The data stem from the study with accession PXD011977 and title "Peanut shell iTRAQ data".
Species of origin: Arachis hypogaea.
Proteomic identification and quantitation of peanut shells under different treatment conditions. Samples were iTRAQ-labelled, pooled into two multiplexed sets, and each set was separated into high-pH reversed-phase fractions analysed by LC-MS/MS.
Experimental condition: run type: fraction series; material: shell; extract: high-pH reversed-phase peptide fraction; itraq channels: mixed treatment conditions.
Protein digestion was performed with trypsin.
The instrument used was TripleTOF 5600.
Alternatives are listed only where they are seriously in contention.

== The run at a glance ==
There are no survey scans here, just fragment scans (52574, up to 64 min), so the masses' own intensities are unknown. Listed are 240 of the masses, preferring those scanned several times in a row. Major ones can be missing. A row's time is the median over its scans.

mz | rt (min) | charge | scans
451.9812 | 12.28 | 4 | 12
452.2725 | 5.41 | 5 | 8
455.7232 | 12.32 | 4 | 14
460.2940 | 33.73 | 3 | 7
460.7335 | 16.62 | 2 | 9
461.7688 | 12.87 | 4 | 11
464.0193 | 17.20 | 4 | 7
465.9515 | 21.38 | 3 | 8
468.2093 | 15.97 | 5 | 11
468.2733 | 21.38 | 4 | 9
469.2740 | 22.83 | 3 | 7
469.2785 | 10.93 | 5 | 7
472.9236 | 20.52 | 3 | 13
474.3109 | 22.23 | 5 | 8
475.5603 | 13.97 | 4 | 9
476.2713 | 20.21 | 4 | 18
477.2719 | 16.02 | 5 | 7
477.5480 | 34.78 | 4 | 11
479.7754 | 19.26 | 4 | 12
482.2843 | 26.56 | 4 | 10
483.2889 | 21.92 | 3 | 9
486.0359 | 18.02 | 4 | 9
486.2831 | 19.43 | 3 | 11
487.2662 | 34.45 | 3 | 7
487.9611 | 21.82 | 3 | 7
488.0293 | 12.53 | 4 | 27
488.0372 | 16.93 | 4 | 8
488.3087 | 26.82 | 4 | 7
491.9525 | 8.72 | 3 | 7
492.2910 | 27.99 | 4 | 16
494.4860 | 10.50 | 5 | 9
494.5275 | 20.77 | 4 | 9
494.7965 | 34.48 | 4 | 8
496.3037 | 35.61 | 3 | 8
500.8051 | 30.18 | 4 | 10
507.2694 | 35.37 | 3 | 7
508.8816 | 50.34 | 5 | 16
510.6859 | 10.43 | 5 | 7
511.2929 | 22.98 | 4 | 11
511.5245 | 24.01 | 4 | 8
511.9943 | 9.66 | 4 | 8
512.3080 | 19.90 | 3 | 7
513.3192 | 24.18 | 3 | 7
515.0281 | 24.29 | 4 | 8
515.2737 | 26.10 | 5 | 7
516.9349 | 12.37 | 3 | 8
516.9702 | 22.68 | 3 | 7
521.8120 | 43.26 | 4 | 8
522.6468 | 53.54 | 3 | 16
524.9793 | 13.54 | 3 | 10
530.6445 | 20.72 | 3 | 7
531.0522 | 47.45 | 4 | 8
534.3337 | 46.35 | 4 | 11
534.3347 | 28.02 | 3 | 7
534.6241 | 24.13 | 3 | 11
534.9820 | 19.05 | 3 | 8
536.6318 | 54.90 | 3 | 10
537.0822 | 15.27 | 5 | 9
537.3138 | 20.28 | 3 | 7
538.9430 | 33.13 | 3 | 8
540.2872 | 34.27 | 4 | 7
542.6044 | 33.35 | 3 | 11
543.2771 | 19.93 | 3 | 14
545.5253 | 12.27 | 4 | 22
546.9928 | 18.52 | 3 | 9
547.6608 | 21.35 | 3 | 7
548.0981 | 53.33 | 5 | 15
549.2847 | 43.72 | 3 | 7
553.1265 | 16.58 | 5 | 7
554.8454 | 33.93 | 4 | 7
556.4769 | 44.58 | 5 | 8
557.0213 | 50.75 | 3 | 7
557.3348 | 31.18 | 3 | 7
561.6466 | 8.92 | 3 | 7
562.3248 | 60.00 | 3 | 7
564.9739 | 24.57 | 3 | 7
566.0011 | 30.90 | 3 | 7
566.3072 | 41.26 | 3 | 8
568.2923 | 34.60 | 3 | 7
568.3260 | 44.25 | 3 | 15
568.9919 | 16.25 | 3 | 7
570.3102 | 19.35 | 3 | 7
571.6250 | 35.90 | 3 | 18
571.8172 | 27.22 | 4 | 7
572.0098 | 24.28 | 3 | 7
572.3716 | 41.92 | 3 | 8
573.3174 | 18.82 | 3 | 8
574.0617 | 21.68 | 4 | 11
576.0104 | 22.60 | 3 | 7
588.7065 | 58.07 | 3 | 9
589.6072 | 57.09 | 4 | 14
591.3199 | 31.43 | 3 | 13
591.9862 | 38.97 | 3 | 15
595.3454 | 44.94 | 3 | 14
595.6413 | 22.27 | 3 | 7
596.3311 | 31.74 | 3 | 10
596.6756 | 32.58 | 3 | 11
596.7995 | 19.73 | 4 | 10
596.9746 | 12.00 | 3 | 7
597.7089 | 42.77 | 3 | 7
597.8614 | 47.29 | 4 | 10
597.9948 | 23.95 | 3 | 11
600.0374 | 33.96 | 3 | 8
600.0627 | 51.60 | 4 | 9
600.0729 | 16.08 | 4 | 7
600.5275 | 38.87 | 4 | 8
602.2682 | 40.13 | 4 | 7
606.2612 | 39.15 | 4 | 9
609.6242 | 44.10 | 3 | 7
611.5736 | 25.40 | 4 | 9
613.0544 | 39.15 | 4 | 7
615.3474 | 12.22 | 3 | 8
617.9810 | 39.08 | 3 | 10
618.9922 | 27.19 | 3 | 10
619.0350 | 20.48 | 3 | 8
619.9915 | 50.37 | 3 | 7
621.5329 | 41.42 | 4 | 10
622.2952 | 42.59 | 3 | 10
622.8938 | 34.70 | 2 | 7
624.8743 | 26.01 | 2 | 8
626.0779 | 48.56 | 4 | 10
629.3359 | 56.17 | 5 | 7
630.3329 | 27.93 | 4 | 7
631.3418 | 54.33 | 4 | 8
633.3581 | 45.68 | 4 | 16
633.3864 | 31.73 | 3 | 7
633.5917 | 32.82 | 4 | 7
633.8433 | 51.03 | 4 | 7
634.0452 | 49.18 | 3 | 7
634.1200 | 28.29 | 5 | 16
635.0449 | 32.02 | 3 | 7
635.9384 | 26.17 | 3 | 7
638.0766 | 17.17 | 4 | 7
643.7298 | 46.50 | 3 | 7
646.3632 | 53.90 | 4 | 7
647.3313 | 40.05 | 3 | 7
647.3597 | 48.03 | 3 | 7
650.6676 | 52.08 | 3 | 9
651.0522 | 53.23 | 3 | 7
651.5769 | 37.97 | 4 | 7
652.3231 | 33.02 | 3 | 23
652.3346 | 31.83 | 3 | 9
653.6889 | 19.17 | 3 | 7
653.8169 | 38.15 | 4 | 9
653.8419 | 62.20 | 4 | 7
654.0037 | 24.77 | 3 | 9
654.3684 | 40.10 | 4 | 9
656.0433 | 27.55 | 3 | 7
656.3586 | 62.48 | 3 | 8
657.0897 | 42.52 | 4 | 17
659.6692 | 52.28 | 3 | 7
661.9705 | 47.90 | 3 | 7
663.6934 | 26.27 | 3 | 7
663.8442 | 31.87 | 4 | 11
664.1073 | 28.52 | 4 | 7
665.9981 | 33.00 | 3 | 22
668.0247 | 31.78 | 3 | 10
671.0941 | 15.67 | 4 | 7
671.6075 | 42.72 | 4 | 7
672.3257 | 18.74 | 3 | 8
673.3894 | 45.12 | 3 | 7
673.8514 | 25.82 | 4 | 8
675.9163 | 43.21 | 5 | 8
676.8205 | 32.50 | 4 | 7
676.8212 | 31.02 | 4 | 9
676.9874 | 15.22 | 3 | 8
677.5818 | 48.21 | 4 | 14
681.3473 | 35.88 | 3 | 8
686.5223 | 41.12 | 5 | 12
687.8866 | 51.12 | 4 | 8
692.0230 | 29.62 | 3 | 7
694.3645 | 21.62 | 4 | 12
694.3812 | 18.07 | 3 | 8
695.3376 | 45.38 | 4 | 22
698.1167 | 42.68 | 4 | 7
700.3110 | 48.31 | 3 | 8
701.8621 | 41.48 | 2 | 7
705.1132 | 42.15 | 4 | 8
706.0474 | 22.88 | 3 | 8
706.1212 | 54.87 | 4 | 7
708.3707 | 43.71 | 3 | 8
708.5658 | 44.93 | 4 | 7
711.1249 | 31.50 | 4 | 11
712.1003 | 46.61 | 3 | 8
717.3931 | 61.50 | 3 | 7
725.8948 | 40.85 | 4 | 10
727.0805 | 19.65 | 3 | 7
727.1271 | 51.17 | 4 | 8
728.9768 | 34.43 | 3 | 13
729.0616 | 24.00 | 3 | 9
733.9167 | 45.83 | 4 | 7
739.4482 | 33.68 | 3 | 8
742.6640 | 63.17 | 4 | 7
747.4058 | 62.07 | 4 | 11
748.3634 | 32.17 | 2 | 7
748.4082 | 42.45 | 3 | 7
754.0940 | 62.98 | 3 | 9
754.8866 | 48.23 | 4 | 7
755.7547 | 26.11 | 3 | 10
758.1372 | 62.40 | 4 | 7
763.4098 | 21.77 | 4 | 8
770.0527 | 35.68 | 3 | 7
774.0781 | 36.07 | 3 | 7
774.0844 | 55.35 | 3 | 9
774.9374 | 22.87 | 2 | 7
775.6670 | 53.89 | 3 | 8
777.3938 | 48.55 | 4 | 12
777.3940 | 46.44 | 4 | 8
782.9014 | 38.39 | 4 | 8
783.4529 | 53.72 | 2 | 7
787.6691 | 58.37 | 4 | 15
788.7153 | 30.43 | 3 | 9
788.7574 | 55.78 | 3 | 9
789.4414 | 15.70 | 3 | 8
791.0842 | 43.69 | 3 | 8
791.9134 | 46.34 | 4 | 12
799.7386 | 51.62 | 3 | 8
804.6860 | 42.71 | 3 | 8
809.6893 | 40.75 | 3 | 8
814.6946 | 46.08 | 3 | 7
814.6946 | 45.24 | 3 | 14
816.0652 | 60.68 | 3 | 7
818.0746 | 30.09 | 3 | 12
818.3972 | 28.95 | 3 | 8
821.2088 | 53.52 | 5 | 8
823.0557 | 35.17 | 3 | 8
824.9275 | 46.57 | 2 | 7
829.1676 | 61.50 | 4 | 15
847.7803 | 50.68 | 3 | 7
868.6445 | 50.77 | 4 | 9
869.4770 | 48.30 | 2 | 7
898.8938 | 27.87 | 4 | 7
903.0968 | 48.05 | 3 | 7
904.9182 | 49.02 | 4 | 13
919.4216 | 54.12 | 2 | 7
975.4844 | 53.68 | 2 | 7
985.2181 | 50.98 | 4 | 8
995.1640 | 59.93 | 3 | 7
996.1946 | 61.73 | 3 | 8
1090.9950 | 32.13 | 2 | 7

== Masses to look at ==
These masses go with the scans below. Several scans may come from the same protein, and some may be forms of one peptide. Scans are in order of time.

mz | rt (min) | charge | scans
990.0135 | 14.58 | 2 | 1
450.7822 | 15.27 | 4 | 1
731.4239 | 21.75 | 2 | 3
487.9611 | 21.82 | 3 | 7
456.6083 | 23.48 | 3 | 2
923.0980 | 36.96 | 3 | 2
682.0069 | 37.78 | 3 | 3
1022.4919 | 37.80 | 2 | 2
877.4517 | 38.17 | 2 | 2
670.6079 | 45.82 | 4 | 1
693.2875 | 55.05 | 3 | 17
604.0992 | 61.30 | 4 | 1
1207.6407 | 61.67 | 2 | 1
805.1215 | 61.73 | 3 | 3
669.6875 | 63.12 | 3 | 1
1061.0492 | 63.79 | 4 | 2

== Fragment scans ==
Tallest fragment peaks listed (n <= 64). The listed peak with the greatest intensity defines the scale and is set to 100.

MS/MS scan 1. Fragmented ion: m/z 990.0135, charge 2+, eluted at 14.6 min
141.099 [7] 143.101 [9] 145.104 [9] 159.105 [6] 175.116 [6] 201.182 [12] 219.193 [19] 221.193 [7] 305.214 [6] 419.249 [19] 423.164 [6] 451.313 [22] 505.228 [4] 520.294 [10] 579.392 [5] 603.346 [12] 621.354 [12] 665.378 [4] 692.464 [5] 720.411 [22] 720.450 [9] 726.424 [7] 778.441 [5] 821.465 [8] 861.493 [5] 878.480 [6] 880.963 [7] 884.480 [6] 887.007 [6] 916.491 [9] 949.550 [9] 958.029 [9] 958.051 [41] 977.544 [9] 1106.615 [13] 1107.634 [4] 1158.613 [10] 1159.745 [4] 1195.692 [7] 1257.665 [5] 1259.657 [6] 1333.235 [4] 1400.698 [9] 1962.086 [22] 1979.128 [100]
Hits:
1. [+304.2054]-NTTVTGVEM[+15.9949]FQK[+304.2054] [secure]
Fragment ions:
ion	m/z
b4	720.411
y1	451.313
b1	419.249
b8	1106.615
b3	621.354
b3-18	603.346
b2	520.294
y7	1158.613
b7	977.544
b10	1400.698
a7	949.550
prec-64^2	958.029
b5	821.465
b6	878.480
y8	1259.657
M[+15.9949]FQ internal	423.164

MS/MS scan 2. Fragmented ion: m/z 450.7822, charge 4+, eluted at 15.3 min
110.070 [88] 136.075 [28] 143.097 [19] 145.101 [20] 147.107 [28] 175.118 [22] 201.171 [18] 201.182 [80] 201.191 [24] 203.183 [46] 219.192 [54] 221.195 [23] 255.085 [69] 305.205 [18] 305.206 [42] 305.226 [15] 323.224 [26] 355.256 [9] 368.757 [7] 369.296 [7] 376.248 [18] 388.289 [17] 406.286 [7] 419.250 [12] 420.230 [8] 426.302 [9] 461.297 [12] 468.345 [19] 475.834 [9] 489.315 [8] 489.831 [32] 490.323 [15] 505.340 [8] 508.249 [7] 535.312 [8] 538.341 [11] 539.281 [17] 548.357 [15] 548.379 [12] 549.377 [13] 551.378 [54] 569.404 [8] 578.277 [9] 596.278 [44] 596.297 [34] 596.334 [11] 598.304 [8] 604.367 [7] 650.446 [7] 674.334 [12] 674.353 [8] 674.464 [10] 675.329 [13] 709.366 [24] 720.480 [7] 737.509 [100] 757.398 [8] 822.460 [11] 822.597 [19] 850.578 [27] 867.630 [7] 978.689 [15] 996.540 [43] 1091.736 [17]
Hits:
1. [+304.2054]-K[+304.2054]IQIIGSYGGR [secure]
Fragment ions:
ion	m/z
b1	737.509
y6	596.278
b3^2	489.831
immonium Y	136.075
y7	709.366
y1	175.118
a2	822.597
b4	1091.736
y8	822.460
y6-18	578.277

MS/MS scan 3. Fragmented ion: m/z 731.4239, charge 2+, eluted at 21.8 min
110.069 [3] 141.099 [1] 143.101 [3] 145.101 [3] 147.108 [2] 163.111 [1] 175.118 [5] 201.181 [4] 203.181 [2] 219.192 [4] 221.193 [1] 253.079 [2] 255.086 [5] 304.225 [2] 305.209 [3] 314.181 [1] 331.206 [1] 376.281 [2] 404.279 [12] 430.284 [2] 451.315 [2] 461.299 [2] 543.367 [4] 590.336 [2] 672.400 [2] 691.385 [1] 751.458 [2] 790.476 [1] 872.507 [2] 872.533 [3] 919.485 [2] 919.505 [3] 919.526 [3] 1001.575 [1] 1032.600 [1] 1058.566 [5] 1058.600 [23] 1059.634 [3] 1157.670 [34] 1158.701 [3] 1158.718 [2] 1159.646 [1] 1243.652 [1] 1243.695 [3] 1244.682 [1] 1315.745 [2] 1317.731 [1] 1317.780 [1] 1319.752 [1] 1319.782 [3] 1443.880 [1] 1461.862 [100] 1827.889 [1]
Hits:
1. [+304.2054]-VGETVEIVGVR [secure]
Fragment ions:
ion	m/z
y10	1058.600
b1	404.279
y1	175.118
y5	543.367
tag ion	305.209
b6	919.505
y6	672.400
a1	376.281
y4	430.284
y8	872.507
b3	590.336
b2	461.299
y9	1001.575
b4	691.385
y3-17	314.181
b5	790.476
b7	1032.600
y3	331.206

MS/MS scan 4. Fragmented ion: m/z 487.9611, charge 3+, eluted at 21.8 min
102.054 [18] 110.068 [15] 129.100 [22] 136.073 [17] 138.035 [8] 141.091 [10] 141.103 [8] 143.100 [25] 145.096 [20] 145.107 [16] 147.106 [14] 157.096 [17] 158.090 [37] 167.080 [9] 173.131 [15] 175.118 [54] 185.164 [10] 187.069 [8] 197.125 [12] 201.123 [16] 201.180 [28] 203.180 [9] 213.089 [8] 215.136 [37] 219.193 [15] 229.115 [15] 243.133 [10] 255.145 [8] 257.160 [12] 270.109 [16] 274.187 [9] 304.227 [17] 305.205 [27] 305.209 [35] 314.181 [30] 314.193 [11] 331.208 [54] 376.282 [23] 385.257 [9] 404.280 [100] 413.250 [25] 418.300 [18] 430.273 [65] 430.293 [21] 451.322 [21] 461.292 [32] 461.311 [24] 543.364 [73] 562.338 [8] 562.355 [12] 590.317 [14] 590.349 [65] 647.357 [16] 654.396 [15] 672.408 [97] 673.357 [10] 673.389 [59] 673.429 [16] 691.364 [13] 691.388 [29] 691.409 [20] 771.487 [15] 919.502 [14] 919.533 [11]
The same neutral mass as scan 3, at another charge and at about the same time. Shared peaks include that scan's b3, b4, b6, y1, y3, y4, y5 and y6.
Hits:
1. [+304.2054]-VGETVEIVGVR [secure]
Fragment ions:
ion	m/z
b1	404.280
y6	672.408
y5	543.364
b3	590.349
y4	430.273
b4-18	673.389
y1	175.118
y3	331.208
y1-17	158.090
y3-17	314.181
b4	691.388
y4-17	413.250
b2	461.311
a1	376.282
VG-28 internal	129.100
immonium E	102.054
VG internal	157.096
TV internal	201.123
y7	771.487
y6-18	654.396
b6	919.502
y2-17	257.160
a3	562.355
EI internal	243.133
y2	274.187

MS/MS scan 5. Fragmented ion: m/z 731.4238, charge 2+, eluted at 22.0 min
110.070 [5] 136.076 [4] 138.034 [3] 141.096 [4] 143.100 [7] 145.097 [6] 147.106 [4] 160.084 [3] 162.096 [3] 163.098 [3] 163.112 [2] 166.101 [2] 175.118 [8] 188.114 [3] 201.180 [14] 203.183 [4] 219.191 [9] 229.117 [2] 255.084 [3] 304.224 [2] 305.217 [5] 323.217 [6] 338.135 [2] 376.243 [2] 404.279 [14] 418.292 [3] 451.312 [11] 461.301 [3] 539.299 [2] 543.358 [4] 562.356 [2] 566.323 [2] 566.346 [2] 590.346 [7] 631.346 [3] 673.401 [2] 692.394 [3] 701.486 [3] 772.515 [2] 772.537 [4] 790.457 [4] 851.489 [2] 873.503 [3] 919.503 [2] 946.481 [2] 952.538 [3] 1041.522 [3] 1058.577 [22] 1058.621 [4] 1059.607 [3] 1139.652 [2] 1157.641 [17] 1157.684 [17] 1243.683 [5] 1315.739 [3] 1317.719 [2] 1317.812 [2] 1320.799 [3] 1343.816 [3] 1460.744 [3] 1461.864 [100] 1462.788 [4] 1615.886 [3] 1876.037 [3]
The same precursor as scan 3 and at about the same time. Recurring here: that scan's b1, b2, b3, b6, y1, y5 and y10.
Hits:
1. [+304.2054]-VGETVEIVGVR [secure]
Fragment ions:
ion	m/z
y10	1058.577
b1	404.279
y1	175.118
b3	590.346
b5	790.457
y5	543.358
b2	461.301
b6	919.503

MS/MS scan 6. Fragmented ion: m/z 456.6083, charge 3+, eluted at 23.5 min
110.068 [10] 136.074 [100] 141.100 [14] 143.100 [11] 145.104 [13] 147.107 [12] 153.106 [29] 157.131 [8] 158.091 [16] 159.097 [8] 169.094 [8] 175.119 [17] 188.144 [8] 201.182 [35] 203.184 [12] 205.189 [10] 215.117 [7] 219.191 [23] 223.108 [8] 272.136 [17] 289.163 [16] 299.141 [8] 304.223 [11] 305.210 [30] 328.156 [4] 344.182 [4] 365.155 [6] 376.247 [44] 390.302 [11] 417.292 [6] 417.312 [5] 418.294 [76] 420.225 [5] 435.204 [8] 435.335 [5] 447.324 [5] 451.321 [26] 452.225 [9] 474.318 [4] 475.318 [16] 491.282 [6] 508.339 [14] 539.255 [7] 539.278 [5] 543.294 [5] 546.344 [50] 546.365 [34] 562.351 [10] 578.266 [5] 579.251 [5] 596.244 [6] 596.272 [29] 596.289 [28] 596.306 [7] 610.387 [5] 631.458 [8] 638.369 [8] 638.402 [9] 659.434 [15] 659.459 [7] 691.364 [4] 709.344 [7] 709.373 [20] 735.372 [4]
Relative to scan 2, this peptide measures about 432.30 Da lighter. Recurring here: that scan's y1, y6 and y7. Moved by the same mass: that scan's b4 to 659.434 (b3 here).
Hits:
1. [+304.2054]-IQIIGSYGGR [secure]
Fragment ions:
ion	m/z
immonium Y	136.074
b1	418.294
b2	546.365
tag ion	305.210
y6	596.272
y7	709.373
y1	175.119
y3-17	272.136
y3	289.163
y1-17	158.091
b3	659.434
a1	390.302
y4	452.225
y4-17	435.204
y2-17	215.117
y5	539.255
y6-17	579.251
y6-18	578.266
y7-18	691.364

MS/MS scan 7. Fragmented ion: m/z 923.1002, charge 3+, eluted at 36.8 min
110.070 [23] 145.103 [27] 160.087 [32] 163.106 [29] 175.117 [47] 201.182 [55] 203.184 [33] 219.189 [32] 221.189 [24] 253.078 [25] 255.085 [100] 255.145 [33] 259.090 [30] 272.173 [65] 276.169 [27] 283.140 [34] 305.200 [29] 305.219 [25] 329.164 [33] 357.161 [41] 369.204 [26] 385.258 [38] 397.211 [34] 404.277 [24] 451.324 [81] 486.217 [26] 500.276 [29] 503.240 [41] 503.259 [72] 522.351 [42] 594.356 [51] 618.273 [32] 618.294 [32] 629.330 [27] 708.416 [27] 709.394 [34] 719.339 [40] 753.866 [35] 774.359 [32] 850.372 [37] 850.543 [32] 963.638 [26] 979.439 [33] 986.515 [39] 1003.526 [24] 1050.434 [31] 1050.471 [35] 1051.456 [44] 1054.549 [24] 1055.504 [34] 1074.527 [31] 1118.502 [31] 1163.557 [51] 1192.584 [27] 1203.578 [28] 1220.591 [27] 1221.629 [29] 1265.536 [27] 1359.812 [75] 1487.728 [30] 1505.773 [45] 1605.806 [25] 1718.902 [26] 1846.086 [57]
Hits:
1. [+304.2054]-FAAN[+0.9840]YNSFPGQFDSATDEDIPR [favoured]
2. [+304.2054]-FAANYN[+0.9840]SFPGQFDSATDEDIPR [outside chance]
The fragments leave the site open.
Fragment ions for the first candidate:
ion	m/z
y2	272.173
b3	594.356
y1	175.117
y3	385.258
PGQ internal	283.140
b4	709.394
b7-18	1055.504
y2-17	255.145
y14^2	774.359
y10	1118.502
y4	500.276
b8-17	1203.578
b8	1220.591
y5	629.330

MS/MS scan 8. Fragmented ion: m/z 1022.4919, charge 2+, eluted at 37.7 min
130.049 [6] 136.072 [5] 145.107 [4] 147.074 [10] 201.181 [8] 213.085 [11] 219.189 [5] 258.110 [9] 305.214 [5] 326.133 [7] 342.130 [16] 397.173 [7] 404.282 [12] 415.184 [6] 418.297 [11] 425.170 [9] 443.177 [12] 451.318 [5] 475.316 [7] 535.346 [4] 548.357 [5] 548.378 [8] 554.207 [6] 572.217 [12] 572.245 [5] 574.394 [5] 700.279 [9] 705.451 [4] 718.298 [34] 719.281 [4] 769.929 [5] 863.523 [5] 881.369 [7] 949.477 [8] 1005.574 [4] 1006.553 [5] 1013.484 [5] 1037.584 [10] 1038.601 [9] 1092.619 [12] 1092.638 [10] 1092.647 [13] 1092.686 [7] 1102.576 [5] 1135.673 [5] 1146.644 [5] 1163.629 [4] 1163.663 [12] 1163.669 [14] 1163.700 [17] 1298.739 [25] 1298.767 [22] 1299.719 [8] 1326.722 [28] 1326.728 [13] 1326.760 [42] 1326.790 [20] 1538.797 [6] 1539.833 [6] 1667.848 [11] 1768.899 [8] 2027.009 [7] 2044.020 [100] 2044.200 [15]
Hits:
1. [+304.2054]-IREFLEAYPDETEQ [secure]
Fragment ions:
ion	m/z
prec	2044.020
y6	718.298
a8	1298.739
PDE internal	342.130
b7	1163.669
b8	1326.728
PDETE internal	572.217
PDET internal	443.177
b11	1667.848
b1	418.297
y1	147.074
b6	1092.638
y6-18	700.279
y2-18	258.110
b13^2	949.477
b12	1768.899
b10	1538.797
y1-17	130.049
tag ion	305.214
b7-17	1146.644
b2	574.394
a7	1135.673

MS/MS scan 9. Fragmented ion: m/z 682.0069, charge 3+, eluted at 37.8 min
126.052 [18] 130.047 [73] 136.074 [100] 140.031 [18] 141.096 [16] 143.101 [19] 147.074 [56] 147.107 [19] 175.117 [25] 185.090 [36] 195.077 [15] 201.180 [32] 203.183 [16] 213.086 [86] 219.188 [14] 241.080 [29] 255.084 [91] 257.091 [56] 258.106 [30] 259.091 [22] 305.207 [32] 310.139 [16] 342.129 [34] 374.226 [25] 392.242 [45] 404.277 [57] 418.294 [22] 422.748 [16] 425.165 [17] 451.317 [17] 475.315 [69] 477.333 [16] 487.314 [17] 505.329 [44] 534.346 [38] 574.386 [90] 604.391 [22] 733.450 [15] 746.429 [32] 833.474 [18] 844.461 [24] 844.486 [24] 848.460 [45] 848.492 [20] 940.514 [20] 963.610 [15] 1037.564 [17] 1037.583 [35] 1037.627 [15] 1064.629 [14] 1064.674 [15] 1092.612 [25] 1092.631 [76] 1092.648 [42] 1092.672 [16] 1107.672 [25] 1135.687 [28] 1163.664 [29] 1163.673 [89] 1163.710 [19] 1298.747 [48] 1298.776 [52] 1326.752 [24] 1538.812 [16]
Same neutral mass as scan 8, in a different charge state and at about the same time. The peaks in common include scan 8's b1, b2, b6, b7, b8, b10 and y1.
Hits:
1. [+304.2054]-IREFLEAYPDETEQ [secure]
Fragment ions:
ion	m/z
immonium Y	136.074
b2	574.386
b7	1163.673
b6	1092.631
y1-17	130.047
y1	147.074
PDE internal	342.129
y2-18	258.106
b8	1326.752
y2-17	259.091
b1	418.294
b4-17	833.474
b10	1538.812
b5	963.610

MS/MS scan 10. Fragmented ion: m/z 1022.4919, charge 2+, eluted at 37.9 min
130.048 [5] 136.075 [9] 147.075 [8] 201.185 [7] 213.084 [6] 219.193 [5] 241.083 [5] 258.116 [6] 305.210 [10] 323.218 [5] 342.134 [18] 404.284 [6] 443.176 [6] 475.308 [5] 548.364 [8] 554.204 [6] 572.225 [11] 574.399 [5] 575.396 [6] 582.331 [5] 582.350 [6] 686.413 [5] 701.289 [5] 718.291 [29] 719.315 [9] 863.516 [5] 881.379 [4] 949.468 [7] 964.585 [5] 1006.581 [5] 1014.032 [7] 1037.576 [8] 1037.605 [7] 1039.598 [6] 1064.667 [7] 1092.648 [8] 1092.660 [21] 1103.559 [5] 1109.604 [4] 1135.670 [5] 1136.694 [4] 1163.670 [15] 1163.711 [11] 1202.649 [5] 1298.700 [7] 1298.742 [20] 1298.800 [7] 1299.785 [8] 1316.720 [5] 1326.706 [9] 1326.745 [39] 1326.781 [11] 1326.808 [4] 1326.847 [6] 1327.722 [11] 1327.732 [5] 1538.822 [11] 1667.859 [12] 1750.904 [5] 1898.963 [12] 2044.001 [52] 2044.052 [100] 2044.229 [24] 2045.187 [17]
The same precursor as scan 8 and at about the same time. Recurring here: that scan's b6, b7, b8, b10, b11, b13^2, y1 and y6.
Hits:
1. [+304.2054]-IREFLEAYPDETEQ [secure]
Fragment ions:
ion	m/z
b8	1326.745
y6	718.291
a8	1298.742
b7	1163.670
b11	1667.859
b10	1538.822
immonium Y	136.075
b6	1092.648
y1	147.075
b13^2	949.468
PDET internal	443.176
y1-17	130.048
b7^2	582.331
b12-18	1750.904
b3-17	686.413
b2	574.399

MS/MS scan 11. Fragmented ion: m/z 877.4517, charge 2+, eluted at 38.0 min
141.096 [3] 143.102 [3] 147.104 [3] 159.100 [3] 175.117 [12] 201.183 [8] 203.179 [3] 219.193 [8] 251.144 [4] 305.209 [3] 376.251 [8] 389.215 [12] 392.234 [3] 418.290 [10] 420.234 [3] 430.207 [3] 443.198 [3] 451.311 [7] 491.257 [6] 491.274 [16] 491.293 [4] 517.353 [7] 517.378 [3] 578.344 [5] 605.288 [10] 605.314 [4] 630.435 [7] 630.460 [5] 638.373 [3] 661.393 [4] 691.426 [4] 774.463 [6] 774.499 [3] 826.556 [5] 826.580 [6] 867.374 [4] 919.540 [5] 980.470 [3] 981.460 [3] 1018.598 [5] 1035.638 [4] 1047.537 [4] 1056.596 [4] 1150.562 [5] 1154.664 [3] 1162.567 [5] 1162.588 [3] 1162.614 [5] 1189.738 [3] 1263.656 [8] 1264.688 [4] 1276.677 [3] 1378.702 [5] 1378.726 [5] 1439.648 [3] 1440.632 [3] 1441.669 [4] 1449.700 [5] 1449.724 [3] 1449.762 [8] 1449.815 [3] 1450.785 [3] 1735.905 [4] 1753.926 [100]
Hits:
1. [+304.2054]-ADLGIIFDTDVDR [secure]
Fragment ions:
ion	m/z
prec	1753.926
b2	491.274
y3	389.215
y1	175.117
y5	605.288
y11	1263.656
b1	376.251
b5	774.463
y10	1150.562
y12	1378.702
b4	661.393
y7	867.374
y8	980.470

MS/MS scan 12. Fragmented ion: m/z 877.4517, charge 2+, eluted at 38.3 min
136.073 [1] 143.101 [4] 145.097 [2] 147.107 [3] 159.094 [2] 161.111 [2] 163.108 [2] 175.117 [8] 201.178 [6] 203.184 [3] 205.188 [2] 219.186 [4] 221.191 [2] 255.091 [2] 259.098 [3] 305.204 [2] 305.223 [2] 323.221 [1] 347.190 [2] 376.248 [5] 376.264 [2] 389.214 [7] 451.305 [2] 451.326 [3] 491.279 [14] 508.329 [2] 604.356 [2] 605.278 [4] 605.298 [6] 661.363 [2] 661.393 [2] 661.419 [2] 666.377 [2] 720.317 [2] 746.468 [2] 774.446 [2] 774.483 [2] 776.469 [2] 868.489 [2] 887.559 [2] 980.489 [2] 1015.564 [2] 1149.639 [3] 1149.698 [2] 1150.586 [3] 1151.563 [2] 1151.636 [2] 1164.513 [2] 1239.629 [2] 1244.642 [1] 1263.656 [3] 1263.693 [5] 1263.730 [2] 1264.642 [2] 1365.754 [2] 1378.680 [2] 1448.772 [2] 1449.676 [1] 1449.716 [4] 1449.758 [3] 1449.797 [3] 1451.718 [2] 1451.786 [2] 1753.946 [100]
Same precursor as scan 11 and at about the same time. Recurring here: that scan's b2, b4, y1, y3, y5, y10, y11 and y12.
Hits:
1. [+304.2054]-ADLGIIFDTDVDR [secure]
Fragment ions:
ion	m/z
b2	491.279
y1	175.117
y3	389.214
y5	605.298
b1	376.248
y10	1150.586
b8	1149.639
y11	1263.656
b3	604.356
y12	1378.680
y6	720.317
b4	661.393
b6	887.559

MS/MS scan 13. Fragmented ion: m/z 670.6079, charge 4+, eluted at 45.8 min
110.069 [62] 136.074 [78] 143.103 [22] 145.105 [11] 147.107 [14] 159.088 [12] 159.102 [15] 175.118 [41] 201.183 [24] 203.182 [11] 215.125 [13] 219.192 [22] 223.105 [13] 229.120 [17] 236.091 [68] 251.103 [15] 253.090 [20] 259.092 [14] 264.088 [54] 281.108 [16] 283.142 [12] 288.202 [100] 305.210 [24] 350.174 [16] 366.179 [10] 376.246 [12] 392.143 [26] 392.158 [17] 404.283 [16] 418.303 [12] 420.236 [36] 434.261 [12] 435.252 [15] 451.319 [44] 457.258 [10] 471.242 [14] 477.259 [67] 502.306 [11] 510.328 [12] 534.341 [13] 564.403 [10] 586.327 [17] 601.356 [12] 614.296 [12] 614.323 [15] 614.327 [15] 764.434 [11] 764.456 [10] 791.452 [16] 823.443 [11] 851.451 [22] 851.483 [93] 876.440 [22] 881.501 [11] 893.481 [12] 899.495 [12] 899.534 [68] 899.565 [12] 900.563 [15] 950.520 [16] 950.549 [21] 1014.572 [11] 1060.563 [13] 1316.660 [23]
Hits:
1. [+304.2054]-DGHVNNFLDVLHDPSSVGALLR [probable]
Fragment ions:
ion	m/z
y2	288.202
y9	899.534
b2	477.259
immonium H	110.069
y1	175.118
b1	420.236
b9	1316.660
a3	586.327
b3	614.323
b6^2	471.242
y10	1014.572
LHD internal	366.179

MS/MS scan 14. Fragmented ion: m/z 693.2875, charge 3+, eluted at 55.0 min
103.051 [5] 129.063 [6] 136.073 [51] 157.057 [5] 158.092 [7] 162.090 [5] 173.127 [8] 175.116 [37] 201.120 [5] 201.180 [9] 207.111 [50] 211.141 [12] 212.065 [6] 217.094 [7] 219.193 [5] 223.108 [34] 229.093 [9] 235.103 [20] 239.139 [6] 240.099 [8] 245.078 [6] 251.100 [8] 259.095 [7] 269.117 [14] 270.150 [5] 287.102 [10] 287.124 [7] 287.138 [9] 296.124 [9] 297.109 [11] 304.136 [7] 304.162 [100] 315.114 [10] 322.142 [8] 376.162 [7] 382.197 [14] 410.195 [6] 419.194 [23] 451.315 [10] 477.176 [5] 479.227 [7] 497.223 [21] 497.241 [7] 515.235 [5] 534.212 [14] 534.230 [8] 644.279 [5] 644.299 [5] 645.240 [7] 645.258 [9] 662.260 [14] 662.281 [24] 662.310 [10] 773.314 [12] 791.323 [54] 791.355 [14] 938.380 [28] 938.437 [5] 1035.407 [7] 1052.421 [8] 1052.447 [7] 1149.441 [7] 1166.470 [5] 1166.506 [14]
Hits: not identified

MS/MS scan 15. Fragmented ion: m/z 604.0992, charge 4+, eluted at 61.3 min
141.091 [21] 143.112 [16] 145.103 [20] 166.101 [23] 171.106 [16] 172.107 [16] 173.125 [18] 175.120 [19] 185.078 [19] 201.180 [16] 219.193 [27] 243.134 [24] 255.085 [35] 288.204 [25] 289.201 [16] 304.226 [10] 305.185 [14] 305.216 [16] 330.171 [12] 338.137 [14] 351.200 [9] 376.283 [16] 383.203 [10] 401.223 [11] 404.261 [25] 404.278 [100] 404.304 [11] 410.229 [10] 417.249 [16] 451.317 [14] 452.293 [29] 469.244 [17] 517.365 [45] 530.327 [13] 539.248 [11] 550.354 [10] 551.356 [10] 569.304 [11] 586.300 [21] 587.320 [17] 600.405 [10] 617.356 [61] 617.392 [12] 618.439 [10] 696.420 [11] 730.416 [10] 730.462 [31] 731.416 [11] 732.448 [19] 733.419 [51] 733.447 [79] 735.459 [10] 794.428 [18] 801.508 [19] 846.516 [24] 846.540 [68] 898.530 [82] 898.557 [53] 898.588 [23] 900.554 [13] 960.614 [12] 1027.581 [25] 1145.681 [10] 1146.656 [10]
Hits:
1. [+304.2054]-VLTDLIEGLQEPALSLELR [secure]
Fragment ions:
ion	m/z
b1	404.278
y8	898.530
b4	733.447
y5	617.356
b2	517.365
y2	288.204
y9	1027.581
b5	846.516
y1	175.120
tag ion	305.216
y3	417.249
a1	376.283
y4	530.327
b8	1145.681
b3-18	600.405

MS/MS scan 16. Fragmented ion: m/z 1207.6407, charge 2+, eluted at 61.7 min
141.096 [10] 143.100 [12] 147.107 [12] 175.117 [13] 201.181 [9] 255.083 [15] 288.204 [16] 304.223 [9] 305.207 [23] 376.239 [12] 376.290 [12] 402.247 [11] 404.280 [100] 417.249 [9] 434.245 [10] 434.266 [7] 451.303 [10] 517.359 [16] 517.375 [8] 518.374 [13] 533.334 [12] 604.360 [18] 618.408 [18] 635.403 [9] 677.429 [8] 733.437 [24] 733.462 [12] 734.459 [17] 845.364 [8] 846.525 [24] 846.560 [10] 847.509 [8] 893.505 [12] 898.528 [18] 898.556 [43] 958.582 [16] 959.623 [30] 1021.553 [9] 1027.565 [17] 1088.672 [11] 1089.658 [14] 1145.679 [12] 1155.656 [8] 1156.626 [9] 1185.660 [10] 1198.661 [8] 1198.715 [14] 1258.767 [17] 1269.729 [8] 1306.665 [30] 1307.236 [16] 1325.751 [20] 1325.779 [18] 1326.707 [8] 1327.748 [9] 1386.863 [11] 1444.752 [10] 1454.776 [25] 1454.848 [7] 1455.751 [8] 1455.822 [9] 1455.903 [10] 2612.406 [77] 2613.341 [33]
Hits:
1. [+304.2054]-VLTDLIEGLHEPASSMELR [secure]
Fragment ions:
ion	m/z
b1	404.280
b6	959.623
b5	846.525
b4	733.437
b3	618.408
b9	1258.767
b2	517.359
y2	288.204
y1	175.117
a1	376.290
b8	1145.679
b7	1088.672
y3	417.249
prec-18^2	1198.661

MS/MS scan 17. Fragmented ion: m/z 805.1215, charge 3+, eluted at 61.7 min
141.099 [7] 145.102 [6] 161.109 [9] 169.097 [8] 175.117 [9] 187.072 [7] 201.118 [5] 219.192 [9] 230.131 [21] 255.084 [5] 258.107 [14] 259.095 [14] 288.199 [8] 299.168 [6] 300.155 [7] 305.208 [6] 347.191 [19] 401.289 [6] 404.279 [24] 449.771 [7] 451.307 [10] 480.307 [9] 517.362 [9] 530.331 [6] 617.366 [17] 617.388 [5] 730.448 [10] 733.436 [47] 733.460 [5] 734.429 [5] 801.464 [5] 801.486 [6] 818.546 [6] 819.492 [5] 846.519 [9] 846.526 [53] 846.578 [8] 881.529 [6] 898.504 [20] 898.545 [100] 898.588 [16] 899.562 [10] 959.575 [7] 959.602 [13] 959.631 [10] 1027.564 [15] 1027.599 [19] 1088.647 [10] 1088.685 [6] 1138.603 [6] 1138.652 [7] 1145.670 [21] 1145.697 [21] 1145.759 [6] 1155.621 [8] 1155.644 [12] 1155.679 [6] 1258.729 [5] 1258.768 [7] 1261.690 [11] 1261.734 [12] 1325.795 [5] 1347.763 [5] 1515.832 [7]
The same neutral mass as scan 15, in a different charge state and at about the same time. Shared peaks include scan 15's b5, b8, y1, y2, y4, y5, y8 and y9.
Hits:
1. [+304.2054]-VLTDLIEGLQEPALSLELR [secure]
Fragment ions:
ion	m/z
y8	898.545
b5	846.526
b4	733.436
b1	404.279
b8	1145.670
y16^2	898.504
y5	617.366
y9	1027.564
QE internal	258.107
b6	959.602
y10	1155.644
y6	730.448
b7	1088.647
y1	175.117
b2	517.362
y2	288.199
PA internal	169.097
IEG internal	300.155
y8^2	449.771
EG internal	187.072
b11	1515.832
b9	1258.768
y7	801.486
y4	530.331
y10-17	1138.603

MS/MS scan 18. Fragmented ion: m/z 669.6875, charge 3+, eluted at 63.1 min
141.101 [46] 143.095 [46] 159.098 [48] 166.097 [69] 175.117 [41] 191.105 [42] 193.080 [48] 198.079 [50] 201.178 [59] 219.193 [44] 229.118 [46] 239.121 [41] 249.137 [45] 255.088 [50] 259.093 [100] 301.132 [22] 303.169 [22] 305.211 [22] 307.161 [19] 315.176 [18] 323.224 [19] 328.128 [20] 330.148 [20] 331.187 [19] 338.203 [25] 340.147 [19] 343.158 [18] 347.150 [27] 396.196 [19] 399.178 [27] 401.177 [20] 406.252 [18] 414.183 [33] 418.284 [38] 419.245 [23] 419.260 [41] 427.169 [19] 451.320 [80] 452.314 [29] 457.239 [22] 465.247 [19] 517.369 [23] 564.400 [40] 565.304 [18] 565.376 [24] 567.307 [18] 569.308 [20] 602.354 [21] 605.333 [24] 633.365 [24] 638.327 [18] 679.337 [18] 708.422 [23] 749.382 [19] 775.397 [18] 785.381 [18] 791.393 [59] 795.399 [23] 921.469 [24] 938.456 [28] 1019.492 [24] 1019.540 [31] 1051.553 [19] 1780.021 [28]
Hits:
1. [+304.2054]-NWGEVEQQLLSLISS [probable]
Fragment ions:
ion	m/z
b4	791.393
y2	193.080
b1	419.260
b2	605.333
b6	1019.492
y4	419.245
tag ion	305.211

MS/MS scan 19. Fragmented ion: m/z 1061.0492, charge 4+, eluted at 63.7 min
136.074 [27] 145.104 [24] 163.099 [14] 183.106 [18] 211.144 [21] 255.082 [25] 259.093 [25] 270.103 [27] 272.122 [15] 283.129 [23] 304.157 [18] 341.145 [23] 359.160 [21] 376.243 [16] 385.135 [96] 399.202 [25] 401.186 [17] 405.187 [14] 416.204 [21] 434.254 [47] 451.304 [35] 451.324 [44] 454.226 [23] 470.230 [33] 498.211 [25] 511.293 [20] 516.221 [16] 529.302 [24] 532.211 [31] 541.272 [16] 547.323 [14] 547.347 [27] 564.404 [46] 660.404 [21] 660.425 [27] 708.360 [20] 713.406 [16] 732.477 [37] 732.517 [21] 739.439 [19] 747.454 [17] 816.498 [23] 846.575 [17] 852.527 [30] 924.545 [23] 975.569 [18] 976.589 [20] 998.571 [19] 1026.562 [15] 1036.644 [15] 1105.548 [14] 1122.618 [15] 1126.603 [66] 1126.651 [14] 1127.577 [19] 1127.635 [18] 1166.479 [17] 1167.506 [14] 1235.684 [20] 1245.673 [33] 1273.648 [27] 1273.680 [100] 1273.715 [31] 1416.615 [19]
Hits:
1. [+304.2054]-ELLSSYEFPGDDIPIISGSALLALEALM[+15.9949]ENPAIK[+304.2054] [probable]
Fragment ions:
ion	m/z
PGDD internal	385.135
b7	1126.603
b1	434.254
y2	564.404
y1	451.324
a8	1245.673
immonium Y	136.074
b8	1273.648
b3	660.425
b2	547.347
ENP internal	341.145
y8	1235.684
y6	975.569
b4	747.454
y7	1122.618

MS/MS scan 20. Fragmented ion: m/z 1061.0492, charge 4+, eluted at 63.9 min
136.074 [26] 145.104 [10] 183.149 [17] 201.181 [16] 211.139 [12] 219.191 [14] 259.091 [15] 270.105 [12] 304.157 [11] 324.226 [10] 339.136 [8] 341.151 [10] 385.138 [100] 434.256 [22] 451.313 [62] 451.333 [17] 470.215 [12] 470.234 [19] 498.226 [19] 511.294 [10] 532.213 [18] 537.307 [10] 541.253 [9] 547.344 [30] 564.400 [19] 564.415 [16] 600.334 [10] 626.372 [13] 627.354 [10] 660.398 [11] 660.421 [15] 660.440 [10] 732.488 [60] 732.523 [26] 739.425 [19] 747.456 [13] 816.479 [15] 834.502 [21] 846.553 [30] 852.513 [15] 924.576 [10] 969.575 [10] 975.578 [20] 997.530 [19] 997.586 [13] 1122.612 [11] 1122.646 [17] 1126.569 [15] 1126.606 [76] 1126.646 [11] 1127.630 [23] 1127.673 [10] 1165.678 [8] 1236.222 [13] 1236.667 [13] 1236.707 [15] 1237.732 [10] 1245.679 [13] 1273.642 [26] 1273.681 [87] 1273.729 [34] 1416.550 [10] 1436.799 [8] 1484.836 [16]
Same precursor as scan 19 and at about the same time. The peaks in common include that scan's b2, b3, b4, b7, y1, y2, y6 and y7.
Hits:
1. [+304.2054]-ELLSSYEFPGDDIPIISGSALLALEALM[+15.9949]ENPAIK[+304.2054] [probable]
Fragment ions:
ion	m/z
PGDD internal	385.138
b8	1273.681
b7	1126.606
y1	451.313
y4	732.488
b2	547.344
immonium Y	136.074
b1	434.256
b5	834.502
y6	975.578
y2	564.400
y26^2	1484.836
b5-18	816.479
b3	660.421
y21^2	1236.222
b4	747.456
y7	1122.612
IPI internal	324.226

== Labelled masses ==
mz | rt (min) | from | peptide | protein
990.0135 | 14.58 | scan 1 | [+304.2054]-NTTVTGVEM[+15.9949]FQK[+304.2054] | Elongation factor Tu (A0A445AB33)
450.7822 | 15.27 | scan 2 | [+304.2054]-K[+304.2054]IQIIGSYGGR | Enoyl reductase (ER) domain-containing protein (A0A445DSZ0)
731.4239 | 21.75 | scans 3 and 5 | [+304.2054]-VGETVEIVGVR | a variant or close relative of Elongation factor Tu (A0A445AB33)
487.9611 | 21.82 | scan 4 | [+304.2054]-VGETVEIVGVR | a variant or close relative of Elongation factor Tu (A0A445AB33)
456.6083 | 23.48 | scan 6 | [+304.2054]-IQIIGSYGGR | Enoyl reductase (ER) domain-containing protein (A0A445DSZ0)
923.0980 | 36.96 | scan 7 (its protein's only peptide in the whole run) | [+304.2054]-FAAN[+0.9840]YNSFPGQFDSATDEDIPR (site uncertain) | NEDD8-activating enzyme E1 regulatory subunit (A0A445E0V9) (rests on one peptide)
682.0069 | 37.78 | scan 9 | [+304.2054]-IREFLEAYPDETEQ | Dual specificity protein phosphatase 4 (A0A445BGJ5)
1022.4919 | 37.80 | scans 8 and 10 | [+304.2054]-IREFLEAYPDETEQ | Dual specificity protein phosphatase 4 (A0A445BGJ5)
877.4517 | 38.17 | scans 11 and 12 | [+304.2054]-ADLGIIFDTDVDR | phosphoglucomutase (alpha-D-glucose-1,6-bisphosphate-dependent) (A0A445BCX8)
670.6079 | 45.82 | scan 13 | [+304.2054]-DGHVNNFLDVLHDPSSVGALLR | Dual specificity protein phosphatase 4 (A0A445BGJ5)
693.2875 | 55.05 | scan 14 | unknown | -
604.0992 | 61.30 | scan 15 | [+304.2054]-VLTDLIEGLQEPALSLELR | phosphoglucomutase (alpha-D-glucose-1,6-bisphosphate-dependent) (A0A445BCX8)
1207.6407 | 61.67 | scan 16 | [+304.2054]-VLTDLIEGLHEPASSMELR | a variant or close relative of phosphoglucomutase (alpha-D-glucose-1,6-bisphosphate-dependent) (A0A445BCX8)
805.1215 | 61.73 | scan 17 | [+304.2054]-VLTDLIEGLQEPALSLELR | phosphoglucomutase (alpha-D-glucose-1,6-bisphosphate-dependent) (A0A445BCX8)
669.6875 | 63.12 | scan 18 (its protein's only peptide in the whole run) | [+304.2054]-NWGEVEQQLLSLISS | Uncharacterized protein (A0A445EPE7) (rests on one peptide)
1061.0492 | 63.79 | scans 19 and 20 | [+304.2054]-ELLSSYEFPGDDIPIISGSALLALEALM[+15.9949]ENPAIK[+304.2054] | Elongation factor Tu (A0A445AB33)

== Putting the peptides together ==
- Scans 1, 3, 4, 5, 19 and 20: 3 peptides of Elongation factor Tu (Ahy_B03g068713, A0A445AB33) or of its close relatives.
- Scans 2 and 6: 2 peptides of Enoyl reductase (ER) domain-containing protein (Ahy_A03g012282, A0A445DSZ0). These scans cover residues 367-377 of its 430 residues.
- Scans 8, 9, 10 and 13: 2 peptides of Dual specificity protein phosphatase 4 (Ahy_A09g042676, A0A445BGJ5). These scans cover residues 338-359 and 377-390 of its 390 residues.
- Scans 11, 12, 15, 16 and 17: 3 peptides of phosphoglucomutase (alpha-D-glucose-1,6-bisphosphate-dependent) (Ahy_A09g041484, A0A445BCX8) or of its close relatives.